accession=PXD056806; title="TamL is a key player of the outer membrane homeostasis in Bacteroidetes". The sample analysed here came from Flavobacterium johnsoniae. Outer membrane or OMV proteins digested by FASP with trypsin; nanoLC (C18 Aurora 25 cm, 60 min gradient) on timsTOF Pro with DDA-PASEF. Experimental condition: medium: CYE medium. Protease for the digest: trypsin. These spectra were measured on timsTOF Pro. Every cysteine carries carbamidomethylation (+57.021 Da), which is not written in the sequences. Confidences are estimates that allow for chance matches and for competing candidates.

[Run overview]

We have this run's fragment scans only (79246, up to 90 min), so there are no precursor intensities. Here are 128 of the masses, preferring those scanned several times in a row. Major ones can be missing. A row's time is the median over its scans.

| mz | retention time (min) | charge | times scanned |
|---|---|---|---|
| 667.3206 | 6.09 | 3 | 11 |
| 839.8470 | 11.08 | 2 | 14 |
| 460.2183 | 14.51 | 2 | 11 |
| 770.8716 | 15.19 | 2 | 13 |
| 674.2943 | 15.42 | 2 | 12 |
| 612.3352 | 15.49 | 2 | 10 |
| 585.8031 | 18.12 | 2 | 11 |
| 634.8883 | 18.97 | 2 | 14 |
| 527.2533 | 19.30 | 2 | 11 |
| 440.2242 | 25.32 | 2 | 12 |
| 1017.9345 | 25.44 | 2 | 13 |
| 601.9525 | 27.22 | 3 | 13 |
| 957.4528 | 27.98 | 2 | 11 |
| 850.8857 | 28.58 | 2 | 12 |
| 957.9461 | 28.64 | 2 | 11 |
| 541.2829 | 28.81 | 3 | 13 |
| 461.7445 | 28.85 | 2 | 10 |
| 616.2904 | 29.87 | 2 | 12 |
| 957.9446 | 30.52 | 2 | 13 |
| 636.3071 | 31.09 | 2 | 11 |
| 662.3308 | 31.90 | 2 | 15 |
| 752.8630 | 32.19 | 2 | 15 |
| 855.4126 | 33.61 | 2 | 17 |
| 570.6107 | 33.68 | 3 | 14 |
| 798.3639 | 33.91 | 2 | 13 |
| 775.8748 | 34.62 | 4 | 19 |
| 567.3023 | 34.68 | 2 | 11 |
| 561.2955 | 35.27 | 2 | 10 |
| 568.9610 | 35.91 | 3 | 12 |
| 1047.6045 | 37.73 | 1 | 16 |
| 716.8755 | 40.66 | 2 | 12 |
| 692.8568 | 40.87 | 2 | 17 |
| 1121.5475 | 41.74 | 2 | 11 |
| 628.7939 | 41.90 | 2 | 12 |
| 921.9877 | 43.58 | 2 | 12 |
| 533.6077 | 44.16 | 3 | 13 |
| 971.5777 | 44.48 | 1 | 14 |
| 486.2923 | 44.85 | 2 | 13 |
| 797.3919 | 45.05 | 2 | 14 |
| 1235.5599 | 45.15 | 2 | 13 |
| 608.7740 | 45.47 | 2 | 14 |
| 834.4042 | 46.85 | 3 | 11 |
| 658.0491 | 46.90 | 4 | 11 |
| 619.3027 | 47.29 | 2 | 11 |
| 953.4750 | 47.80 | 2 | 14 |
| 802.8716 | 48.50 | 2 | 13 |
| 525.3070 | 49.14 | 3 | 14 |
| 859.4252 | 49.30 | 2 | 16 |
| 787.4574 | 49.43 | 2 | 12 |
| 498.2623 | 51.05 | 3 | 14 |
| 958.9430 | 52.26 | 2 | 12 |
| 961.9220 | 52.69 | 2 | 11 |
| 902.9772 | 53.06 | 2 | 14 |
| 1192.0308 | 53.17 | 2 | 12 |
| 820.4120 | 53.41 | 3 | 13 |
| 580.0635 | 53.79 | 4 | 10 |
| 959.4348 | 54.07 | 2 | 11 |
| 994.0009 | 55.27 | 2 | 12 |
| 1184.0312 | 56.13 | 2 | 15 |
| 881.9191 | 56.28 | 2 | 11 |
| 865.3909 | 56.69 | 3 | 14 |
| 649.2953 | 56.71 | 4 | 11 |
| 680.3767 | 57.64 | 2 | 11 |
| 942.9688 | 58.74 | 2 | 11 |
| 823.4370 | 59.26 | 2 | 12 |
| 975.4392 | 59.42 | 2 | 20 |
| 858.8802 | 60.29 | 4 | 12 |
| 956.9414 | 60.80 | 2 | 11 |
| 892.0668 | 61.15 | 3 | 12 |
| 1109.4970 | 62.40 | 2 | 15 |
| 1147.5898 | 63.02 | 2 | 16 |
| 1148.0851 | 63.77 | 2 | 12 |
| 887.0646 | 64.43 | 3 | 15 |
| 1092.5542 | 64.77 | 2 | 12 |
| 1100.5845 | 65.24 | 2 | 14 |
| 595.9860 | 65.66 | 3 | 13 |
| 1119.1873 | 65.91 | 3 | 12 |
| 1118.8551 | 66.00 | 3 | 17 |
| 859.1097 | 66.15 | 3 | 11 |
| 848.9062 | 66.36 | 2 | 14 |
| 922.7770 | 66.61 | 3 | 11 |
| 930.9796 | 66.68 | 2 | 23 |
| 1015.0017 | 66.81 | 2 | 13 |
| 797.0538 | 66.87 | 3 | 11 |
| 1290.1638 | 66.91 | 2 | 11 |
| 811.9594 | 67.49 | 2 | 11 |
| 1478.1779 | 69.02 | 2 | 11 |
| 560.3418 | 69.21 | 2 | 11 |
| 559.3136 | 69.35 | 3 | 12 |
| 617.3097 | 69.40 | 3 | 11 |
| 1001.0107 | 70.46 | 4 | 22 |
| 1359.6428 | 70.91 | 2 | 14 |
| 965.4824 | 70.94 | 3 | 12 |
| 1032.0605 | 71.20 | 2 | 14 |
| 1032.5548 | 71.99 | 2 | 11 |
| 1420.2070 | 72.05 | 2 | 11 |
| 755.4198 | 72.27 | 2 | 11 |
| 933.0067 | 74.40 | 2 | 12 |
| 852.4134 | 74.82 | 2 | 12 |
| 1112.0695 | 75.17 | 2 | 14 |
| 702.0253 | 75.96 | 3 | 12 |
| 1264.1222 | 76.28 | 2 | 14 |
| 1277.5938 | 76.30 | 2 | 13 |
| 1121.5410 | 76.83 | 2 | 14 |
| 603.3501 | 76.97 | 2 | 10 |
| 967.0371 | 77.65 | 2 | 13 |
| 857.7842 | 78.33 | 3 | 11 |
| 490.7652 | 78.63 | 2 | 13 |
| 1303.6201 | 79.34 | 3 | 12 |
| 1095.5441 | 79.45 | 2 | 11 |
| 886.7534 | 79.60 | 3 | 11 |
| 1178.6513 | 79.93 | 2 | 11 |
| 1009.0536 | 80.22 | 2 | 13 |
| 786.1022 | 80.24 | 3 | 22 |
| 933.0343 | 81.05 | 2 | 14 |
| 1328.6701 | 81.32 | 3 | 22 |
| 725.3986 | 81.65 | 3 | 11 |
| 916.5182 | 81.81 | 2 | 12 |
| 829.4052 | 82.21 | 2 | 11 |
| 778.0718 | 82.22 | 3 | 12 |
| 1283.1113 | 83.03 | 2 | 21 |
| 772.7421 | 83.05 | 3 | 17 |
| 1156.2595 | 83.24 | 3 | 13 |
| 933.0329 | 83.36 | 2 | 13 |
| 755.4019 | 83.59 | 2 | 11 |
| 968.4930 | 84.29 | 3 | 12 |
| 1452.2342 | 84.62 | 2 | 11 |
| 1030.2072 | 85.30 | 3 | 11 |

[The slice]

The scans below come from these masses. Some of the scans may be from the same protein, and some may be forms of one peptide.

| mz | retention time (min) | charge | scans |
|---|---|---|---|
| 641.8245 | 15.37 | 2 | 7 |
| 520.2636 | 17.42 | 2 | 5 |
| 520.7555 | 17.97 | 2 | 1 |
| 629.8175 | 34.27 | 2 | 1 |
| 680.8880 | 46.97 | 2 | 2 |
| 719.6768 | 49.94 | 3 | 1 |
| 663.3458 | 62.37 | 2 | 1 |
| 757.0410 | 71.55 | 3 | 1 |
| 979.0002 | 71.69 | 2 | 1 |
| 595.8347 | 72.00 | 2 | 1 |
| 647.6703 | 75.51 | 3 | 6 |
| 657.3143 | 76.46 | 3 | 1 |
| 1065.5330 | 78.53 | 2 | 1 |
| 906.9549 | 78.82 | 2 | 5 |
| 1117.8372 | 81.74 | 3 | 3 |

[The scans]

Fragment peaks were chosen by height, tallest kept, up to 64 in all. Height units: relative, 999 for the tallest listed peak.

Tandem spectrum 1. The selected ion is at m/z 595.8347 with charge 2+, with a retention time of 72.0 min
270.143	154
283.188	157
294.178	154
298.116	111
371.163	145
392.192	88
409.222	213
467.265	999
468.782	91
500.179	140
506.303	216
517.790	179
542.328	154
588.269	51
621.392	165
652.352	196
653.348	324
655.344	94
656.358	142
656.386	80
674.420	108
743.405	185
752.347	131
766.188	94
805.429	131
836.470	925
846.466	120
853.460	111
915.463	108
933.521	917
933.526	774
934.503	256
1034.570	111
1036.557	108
Leading candidate: GVTPALFINMK
Confidence: 0.99
Explained peaks:
int TPA: 270.14
y3: 392.19
y8^2: 467.27
y9^2: 517.79
y5: 652.35
y7: 836.47
y8: 933.52
y9: 1034.57

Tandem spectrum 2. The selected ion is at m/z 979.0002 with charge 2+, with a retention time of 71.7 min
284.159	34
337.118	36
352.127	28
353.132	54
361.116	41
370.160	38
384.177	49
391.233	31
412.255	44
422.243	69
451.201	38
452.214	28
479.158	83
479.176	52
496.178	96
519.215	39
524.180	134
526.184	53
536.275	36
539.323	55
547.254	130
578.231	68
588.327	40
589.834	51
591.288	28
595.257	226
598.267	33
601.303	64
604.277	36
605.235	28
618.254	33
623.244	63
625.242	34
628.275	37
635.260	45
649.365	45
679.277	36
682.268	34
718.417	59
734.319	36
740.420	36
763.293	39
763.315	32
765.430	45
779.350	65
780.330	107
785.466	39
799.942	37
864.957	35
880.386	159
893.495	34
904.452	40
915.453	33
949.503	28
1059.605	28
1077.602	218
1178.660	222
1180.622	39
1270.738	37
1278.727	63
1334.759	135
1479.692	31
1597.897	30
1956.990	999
Leading candidate: GDGMYVGVTPALFINM[+15.9949]KK
Confidence: 0.90
Explained peaks:
b4: 361.12
y3: 422.24
int GMYV: 451.20
b5: 524.18
y10^2: 589.83
a6: 595.26
b6-H2O: 605.24
b6: 623.24
y5: 649.37
b8: 779.35
b9: 880.39
y9: 1077.60
y10: 1178.66
y12: 1334.76
precursor: 1956.99

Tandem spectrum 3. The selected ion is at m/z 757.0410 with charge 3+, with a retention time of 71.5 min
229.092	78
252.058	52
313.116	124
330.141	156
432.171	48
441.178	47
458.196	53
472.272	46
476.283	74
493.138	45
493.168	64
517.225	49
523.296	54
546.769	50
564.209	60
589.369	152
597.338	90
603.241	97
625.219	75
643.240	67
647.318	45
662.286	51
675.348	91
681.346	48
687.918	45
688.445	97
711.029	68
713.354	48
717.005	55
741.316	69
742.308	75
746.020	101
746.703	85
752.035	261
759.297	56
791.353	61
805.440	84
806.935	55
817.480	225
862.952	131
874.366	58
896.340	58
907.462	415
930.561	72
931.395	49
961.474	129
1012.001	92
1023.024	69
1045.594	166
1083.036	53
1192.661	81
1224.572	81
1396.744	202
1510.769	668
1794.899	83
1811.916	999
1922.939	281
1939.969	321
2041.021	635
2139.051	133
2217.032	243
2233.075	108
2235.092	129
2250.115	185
Leading candidate: NNTQSDVNGFFDIEVISNKK
Confidence: 0.99
Explained peaks:
b2: 229.09
b3-NH3: 313.12
b3: 330.14
int TQSD: 432.17
b4-NH3: 441.18
b4: 458.20
y4: 476.28
y9^2: 523.30
y5: 589.37
b6-NH3: 643.24
y6: 688.45
b7-H2O: 741.32
b7-NH3: 742.31
y14^2: 805.44
y7: 817.48
y15^2: 862.95
y8: 930.56
y17-H2O^2: 961.47
y18-H2O^2: 1012.00
y9: 1045.59
y10: 1192.66
y12: 1396.74
y13: 1510.77
y16-NH3: 1794.90
y16: 1811.92
y17-NH3: 1922.94
y17: 1939.97
y18: 2041.02

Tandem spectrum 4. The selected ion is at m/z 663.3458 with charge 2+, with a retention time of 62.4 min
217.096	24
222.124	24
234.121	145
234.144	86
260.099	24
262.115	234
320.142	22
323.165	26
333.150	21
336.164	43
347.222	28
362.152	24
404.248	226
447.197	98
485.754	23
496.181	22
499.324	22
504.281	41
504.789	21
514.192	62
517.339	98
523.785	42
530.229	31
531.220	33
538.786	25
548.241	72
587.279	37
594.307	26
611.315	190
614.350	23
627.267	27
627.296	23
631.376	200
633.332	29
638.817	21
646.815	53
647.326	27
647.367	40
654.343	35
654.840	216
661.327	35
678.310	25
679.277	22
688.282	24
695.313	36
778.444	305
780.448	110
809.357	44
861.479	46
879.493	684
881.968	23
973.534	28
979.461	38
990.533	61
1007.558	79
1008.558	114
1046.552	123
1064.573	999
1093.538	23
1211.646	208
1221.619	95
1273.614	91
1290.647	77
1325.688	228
Leading candidate: NFGQTFNIGISK
Confidence: 0.99
Explained peaks:
a2: 234.12
y2: 234.14
b2: 262.12
y4: 404.25
b4: 447.20
y5-H2O: 499.32
y9^2: 504.28
y5: 517.34
y10-H2O^2: 523.79
b5-H2O: 530.23
b5-NH3: 531.22
b5: 548.24
y6-NH3: 614.35
y6: 631.38
precursor-H2O^2: 654.34
precursor-NH3^2: 654.84
b6: 695.31
y7: 778.44
b7: 809.36
y8-H2O: 861.48
y8: 879.49
b9: 979.46
y9-NH3: 990.53
y9: 1007.56
y10-H2O: 1046.55
y10: 1064.57
y11: 1211.65
precursor: 1325.69

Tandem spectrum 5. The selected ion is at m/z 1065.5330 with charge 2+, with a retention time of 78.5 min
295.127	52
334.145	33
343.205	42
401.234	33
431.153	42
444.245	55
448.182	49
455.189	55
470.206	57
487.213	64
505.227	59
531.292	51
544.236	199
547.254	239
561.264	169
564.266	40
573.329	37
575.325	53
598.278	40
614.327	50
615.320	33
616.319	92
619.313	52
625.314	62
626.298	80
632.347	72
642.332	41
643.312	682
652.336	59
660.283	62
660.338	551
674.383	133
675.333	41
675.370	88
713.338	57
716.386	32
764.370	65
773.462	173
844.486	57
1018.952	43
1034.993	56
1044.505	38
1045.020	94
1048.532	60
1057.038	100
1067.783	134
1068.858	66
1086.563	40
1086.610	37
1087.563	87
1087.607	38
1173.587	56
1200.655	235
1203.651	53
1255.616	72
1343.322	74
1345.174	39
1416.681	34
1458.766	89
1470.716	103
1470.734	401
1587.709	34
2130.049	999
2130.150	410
Leading candidate: LNGEFVPGTESWVSFGYLK
Confidence: 0.60
Explained peaks:
int NGEF: 448.18
b5-NH3: 544.24
b5: 561.26
b6-H2O: 642.33
b6-NH3: 643.31
b6: 660.34
b10: 1044.51
y9: 1086.56
b13: 1416.68
y13: 1470.73
precursor: 2130.05
Looks chimeric with: EVFEIALQNEIAVTQAINK [z=2] - b4 505.23, y6 674.38, y8 844.49, b10 1173.59, y11 1200.66

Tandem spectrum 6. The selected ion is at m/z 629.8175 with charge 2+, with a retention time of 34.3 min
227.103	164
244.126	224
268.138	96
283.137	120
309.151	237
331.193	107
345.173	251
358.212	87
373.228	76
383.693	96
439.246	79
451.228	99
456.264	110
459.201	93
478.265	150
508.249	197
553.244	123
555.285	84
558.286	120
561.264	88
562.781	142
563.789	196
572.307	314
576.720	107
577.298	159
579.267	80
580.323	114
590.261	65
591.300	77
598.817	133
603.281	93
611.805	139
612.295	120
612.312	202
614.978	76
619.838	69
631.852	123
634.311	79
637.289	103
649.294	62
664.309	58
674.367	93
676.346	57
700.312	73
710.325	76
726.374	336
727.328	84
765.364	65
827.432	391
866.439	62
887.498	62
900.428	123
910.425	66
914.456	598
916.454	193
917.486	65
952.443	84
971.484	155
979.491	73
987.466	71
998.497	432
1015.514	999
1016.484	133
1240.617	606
Leading candidate: DKTSTFTFSPK
Confidence: 0.99
Explained peaks:
b2-NH3: 227.10
b2: 244.13
y3: 331.19
b3: 345.17
y4: 478.27
b9^2: 508.25
y10-NH3^2: 563.79
y10^2: 572.31
y6: 726.37
y7: 827.43
b8-H2O: 910.43
y8: 914.46
y9-NH3: 998.50
y9: 1015.51

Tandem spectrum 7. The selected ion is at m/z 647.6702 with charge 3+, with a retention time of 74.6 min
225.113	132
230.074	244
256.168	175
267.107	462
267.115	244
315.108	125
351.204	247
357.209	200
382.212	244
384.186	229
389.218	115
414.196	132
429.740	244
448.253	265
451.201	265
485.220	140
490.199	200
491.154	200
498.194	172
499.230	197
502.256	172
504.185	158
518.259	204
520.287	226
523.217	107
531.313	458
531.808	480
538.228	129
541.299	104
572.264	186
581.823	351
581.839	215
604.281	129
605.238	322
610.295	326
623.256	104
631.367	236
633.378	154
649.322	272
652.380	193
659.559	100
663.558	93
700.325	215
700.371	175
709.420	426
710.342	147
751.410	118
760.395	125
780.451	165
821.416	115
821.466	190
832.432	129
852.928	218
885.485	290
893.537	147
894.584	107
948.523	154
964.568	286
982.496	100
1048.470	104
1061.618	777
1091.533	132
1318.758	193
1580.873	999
Compared with scan 2, the neutral mass is about 16.00 Da lighter. Shared peaks include that scan's b6. Shifted by that mass, divided by the ion's charge: scan 2's y5 to 633.38, y9 to 1061.62, y10^2 to 581.84, y12 to 1318.76.
Leading candidate: GDGMYVGVTPALFINMKK
Confidence: 0.99
Explained peaks:
b3: 230.07
int VGV: 256.17
y6-NH3^2: 382.21
y3-NH3: 389.22
int GMYV: 451.20
y4: 520.29
y9^2: 531.31
y10^2: 581.84
b6-H2O: 605.24
b6: 623.26
y11^2: 631.37
y5: 633.38
y13^2: 709.42
y6: 780.45
y7: 893.54
y8: 964.57
b11: 1048.47
y9: 1061.62
y12: 1318.76
y14: 1580.87

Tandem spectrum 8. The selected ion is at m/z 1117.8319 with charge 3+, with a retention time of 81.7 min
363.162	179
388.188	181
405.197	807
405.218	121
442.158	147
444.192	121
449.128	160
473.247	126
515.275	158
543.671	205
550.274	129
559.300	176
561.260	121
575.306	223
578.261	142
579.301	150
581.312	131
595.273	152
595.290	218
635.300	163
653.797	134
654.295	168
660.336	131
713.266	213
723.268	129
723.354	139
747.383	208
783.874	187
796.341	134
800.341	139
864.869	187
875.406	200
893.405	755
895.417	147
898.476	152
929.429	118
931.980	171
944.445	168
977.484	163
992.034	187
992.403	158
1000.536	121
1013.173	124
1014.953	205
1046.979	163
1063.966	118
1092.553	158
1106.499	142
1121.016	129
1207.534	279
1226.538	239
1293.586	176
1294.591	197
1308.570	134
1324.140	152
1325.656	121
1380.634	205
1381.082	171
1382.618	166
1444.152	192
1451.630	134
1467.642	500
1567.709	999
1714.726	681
Leading candidate: VGYQFNDNWTVGGEFAVSSSNDETTAGIEEK
Confidence: 0.90
Explained peaks:
y3: 405.20
int FAVS: 405.22
y5: 575.31
b5-NH3: 578.26
y11-NH3^2: 595.27
b5: 595.29
y7: 747.38
y15^2: 783.87
y9: 977.48
y23^2: 1207.53
y12: 1293.59
y12 13C: 1294.59
y13: 1380.63
y27-NH3^2: 1444.15
y14: 1467.64
b14: 1567.71
b15: 1714.73

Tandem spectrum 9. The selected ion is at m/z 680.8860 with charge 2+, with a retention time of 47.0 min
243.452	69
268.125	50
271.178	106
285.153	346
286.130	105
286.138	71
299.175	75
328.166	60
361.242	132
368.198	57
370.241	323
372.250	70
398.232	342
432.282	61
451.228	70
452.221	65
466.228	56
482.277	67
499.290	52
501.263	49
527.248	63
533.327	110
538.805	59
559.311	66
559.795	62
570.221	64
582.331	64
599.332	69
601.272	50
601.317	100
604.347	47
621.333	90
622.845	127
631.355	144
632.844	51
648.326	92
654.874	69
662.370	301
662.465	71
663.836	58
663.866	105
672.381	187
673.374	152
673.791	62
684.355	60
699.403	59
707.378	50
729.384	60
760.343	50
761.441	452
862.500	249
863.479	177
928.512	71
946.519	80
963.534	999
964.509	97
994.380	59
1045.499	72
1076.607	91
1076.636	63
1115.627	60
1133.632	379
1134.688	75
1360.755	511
Leading candidate: VQGITTVETATIK
Confidence: 0.99
Explained peaks:
b3-NH3: 268.13
b3: 285.15
y3: 361.24
a4: 370.24
b4: 398.23
y4: 432.28
y9^2: 482.28
b5: 499.29
y5: 533.33
y10^2: 538.81
b6-H2O: 582.33
y12-NH3^2: 622.85
y12^2: 631.36
y6: 662.37
precursor-NH3^2: 672.38
b7: 699.40
y7: 761.44
y8: 862.50
y9-NH3: 946.52
y9: 963.53
y10: 1076.61
y11-H2O: 1115.63
y11: 1133.63

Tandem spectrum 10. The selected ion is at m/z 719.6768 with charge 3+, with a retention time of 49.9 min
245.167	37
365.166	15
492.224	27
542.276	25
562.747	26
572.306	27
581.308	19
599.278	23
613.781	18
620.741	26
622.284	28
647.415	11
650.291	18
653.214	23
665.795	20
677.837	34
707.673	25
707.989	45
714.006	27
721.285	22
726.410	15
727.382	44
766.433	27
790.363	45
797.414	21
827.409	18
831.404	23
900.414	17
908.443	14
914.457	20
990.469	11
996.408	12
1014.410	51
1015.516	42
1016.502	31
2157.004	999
Against scan 6, this peptide measures about 898.39 Da heavier. Recurring here: that scan's y8, y9 and y10^2.
Leading candidate: SEYRFSEDKTSTFTFSPK
Confidence: 0.60
Explained peaks:
b9-H2O^2: 562.75
y10^2: 572.31
b10-NH3^2: 613.78
b10^2: 622.28
b11^2: 665.80
precursor-NH3^3: 714.01
y8: 914.46
b8-H2O: 996.41
b8: 1014.41
y9: 1015.52
precursor: 2157.00

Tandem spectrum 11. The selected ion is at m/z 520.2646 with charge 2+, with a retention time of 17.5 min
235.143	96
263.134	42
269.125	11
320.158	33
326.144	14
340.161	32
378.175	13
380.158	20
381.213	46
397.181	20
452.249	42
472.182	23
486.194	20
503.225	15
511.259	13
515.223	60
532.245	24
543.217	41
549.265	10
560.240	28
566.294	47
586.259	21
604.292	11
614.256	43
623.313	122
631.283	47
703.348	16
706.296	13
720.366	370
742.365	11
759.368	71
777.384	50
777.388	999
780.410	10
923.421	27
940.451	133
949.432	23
Leading candidate: VYGPGNAYAK
Confidence: 0.99
Explained peaks:
a2: 235.14
b2: 263.13
int PGN: 269.13
b3: 320.16
int GPGN: 326.14
int PGNA: 340.16
y3: 381.21
y4: 452.25
int PGNAY: 503.23
precursor-H2O^2: 511.26
y5-NH3: 549.27
y5: 566.29
y6: 623.31
y7-NH3: 703.35
y7: 720.37
y8: 777.39
y9-NH3: 923.42
y9: 940.45

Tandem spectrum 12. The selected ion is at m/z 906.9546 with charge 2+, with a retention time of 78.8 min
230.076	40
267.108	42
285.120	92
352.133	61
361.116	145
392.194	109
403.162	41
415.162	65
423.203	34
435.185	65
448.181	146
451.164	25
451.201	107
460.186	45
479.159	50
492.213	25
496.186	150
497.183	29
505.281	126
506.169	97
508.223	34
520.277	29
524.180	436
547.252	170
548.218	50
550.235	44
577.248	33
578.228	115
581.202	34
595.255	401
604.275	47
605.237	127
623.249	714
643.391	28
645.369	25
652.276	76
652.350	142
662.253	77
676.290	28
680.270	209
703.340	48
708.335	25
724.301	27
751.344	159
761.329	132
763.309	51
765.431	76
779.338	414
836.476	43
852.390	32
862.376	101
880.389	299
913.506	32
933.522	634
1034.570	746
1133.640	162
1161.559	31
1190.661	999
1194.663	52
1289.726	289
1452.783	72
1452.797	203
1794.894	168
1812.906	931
Compared with scan 7, this peptide measures about 128.09 Da lighter. Recurring here: scan 7's b3 and b6. Shifted by that mass: that scan's y4 to 392.19 (y3 here), y5 to 505.28 (y4 here), y6 to 652.35 (y5 here), y7 to 765.43 (y6 here), y8 to 836.48 (y7 here).
Leading candidate: GDGMYVGVTPALFINMK
Confidence: 0.99
Explained peaks:
b3: 230.08
int GMY: 352.13
b4: 361.12
y3: 392.19
int GMYV: 451.20
a5: 496.19
y4: 505.28
b5-H2O: 506.17
b5: 524.18
a6: 595.26
b6-H2O: 605.24
b6: 623.25
y12^2: 645.37
a7: 652.28
y5: 652.35
b7-H2O: 662.25
b7: 680.27
a8: 751.34
b8-H2O: 761.33
y6: 765.43
b8: 779.34
y7: 836.48
a9: 852.39
b9-H2O: 862.38
b9: 880.39
y8: 933.52
y9: 1034.57
y10: 1133.64
b12: 1161.56
y11: 1190.66
y12: 1289.73
y13: 1452.80
precursor: 1812.91

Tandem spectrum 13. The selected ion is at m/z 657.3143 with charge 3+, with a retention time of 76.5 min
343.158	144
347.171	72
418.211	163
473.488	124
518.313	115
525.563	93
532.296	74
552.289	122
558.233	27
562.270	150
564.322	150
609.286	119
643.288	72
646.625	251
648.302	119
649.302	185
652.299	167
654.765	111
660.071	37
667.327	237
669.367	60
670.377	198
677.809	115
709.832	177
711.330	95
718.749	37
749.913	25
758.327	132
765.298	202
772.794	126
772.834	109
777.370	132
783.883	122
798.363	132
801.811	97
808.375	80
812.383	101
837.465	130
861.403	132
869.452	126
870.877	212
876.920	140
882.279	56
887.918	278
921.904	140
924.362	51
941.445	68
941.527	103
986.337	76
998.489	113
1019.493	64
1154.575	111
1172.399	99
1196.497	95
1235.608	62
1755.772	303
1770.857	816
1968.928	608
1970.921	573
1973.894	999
Leading candidate: AQFAIKPDWDMDMVFR
Confidence: 0.90
Explained peaks:
b3: 347.17
b4: 418.21
y4: 552.29
y5-H2O: 649.30
b11^2: 652.30
y5: 667.33
b12^2: 709.83
y11-H2O^2: 711.33
y6: 798.36
y13^2: 812.38
y14-H2O^2: 876.92
y15-NH3^2: 941.45
b10-H2O: 1154.58
y9-H2O: 1196.50
y14: 1770.86

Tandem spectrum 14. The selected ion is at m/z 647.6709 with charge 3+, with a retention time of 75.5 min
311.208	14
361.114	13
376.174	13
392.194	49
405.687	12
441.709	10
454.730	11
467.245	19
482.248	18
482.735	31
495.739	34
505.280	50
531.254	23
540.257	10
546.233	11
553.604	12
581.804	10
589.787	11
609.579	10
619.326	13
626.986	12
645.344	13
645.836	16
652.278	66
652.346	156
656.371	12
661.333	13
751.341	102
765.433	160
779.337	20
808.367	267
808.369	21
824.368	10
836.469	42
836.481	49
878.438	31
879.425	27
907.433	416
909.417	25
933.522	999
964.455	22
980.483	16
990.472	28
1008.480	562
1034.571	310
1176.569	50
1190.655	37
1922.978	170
Relative to scan 12, the neutral mass is about 128.10 Da heavier. Recurring here: that scan's y3, y4, y5, y6, y7, y8, y9 and y11. Shifted by that mass: scan 12's b5 to 652.28 (b6 here), b6 to 751.34 (b7 here), b7 to 808.37 (b8 here), b8 to 907.43 (b9 here), b9 to 1008.48 (b10 here).
Leading candidate: KGDGMYVGVTPALFINMK
Confidence: 0.99
Explained peaks:
b7^2: 376.17
y3: 392.19
b10-H2O^2: 495.74
y4: 505.28
b6: 652.28
y5: 652.35
int PALFIN: 656.37
b7: 751.34
y6: 765.43
b8: 808.37
y7: 836.47
y16^2: 878.44
b9: 907.43
y8: 933.52
a10: 980.48
b10-H2O: 990.47
b10: 1008.48
y9: 1034.57
b12: 1176.57
y11: 1190.66

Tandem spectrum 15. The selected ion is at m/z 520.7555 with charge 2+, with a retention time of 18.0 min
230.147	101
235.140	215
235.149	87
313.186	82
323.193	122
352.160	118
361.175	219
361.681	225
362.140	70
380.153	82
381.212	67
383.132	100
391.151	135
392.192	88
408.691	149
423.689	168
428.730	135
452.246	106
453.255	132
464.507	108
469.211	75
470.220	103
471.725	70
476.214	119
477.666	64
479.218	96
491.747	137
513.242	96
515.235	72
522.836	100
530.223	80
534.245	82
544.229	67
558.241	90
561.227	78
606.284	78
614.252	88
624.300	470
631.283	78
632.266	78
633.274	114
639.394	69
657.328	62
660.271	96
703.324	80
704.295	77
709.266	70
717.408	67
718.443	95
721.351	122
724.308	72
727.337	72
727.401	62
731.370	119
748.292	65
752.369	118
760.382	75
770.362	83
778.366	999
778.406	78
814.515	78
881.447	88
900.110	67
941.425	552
Compared with scan 11, the neutral mass is about 0.98 Da heavier. The peaks in common include that scan's y3 and y4. Shifted by that mass: that scan's y6 to 624.30, y7 to 721.35, y8 to 778.37, y9 to 941.43.
Leading candidate: VYGPGN[+0.9840]AYAK
Confidence: 0.95
Explained peaks:
a2: 235.14
y7^2: 361.18
y3: 381.21
y4: 452.25
y6: 624.30
y7: 721.35
y8: 778.37
y9: 941.43

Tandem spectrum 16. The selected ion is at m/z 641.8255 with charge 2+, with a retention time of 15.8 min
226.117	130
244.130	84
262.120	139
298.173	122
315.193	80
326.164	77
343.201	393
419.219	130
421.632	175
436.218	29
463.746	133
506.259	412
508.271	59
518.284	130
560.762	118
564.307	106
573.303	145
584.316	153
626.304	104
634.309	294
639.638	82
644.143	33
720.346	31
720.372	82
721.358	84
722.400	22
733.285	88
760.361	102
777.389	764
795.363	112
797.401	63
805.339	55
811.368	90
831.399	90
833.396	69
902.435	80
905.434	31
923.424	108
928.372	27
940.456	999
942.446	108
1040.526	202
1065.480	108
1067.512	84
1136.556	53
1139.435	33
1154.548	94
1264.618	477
Compared with scan 11, the neutral mass is about 243.12 Da heavier. Recurring here: scan 11's y7, y8 and y9. Shifted by that mass: scan 11's b2 to 506.26 (b4 here).
Leading candidate: DKVYGPGNAYAK
Confidence: 0.99
Explained peaks:
b2-H2O: 226.12
b2: 244.13
b3: 343.20
b4: 506.26
y11^2: 584.32
y7: 720.37
y8-NH3: 760.36
y8: 777.39
b8: 831.40
b9: 902.44
y9-NH3: 923.42
y9: 940.46
b10: 1065.48
b11: 1136.56

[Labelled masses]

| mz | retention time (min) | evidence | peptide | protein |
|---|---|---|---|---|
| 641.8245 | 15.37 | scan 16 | DKVYGPGNAYAK | Outer membrane protein beta-barrel domain-containing protein (O30488) |
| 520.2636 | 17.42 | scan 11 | VYGPGNAYAK | Outer membrane protein beta-barrel domain-containing protein (O30488) |
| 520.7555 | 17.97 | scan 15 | VYGPGN[+0.9840]AYAK | Outer membrane protein beta-barrel domain-containing protein (O30488) |
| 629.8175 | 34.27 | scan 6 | DKTSTFTFSPK | Outer membrane protein beta-barrel domain-containing protein (O30488) |
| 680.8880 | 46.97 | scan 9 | VQGITTVETATIK | TonB-dependent receptor, plug (A5FNS1) |
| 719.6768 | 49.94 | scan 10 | SEYRFSEDKTSTFTFSPK (uncertain) | Outer membrane protein beta-barrel domain-containing protein (O30488), if the peptide is right |
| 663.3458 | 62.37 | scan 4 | NFGQTFNIGISK | Outer membrane protein beta-barrel domain-containing protein (O30488) |
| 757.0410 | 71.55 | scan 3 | NNTQSDVNGFFDIEVISNKK | TonB-dependent receptor, plug (A5FNS1) |
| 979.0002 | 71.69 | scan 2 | GDGMYVGVTPALFINM[+15.9949]KK | Outer membrane protein beta-barrel domain-containing protein (O30488) |
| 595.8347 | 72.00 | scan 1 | GVTPALFINMK | Outer membrane protein beta-barrel domain-containing protein (O30488) |
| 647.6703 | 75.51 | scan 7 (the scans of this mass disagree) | GDGMYVGVTPALFINMKK | Outer membrane protein beta-barrel domain-containing protein (O30488) |
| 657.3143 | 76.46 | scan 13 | AQFAIKPDWDMDMVFR | TonB-dependent receptor, plug (A5FNS1) |
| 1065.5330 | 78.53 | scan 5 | LNGEFVPGTESWVSFGYLK (uncertain) | TonB-dependent receptor, plug (A5FNS1), if the peptide is right |
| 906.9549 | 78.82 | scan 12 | GDGMYVGVTPALFINMK | Outer membrane protein beta-barrel domain-containing protein (O30488) |
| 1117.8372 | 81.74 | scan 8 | VGYQFNDNWTVGGEFAVSSSNDETTAGIEEK | Outer membrane protein beta-barrel domain-containing protein (O30488) |

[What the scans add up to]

- Scans 1, 2, 4, 6, 7, 8, 11, 12, 14, 15 and 16: 9 peptides of Outer membrane protein beta-barrel domain-containing protein (SAMN05444388_101417, O30488). These scans cover residues 43-84, 119-130, 132-150 and 181-192 of its 194 residues. Scan 10 may belong here too.
- Scans 3, 9 and 13: 3 peptides of TonB-dependent receptor, plug (Fjoh_0118, A5FNS1). These scans cover residues 48-67, 118-130 and 550-565 of its 821 residues. Scan 5 may belong here too.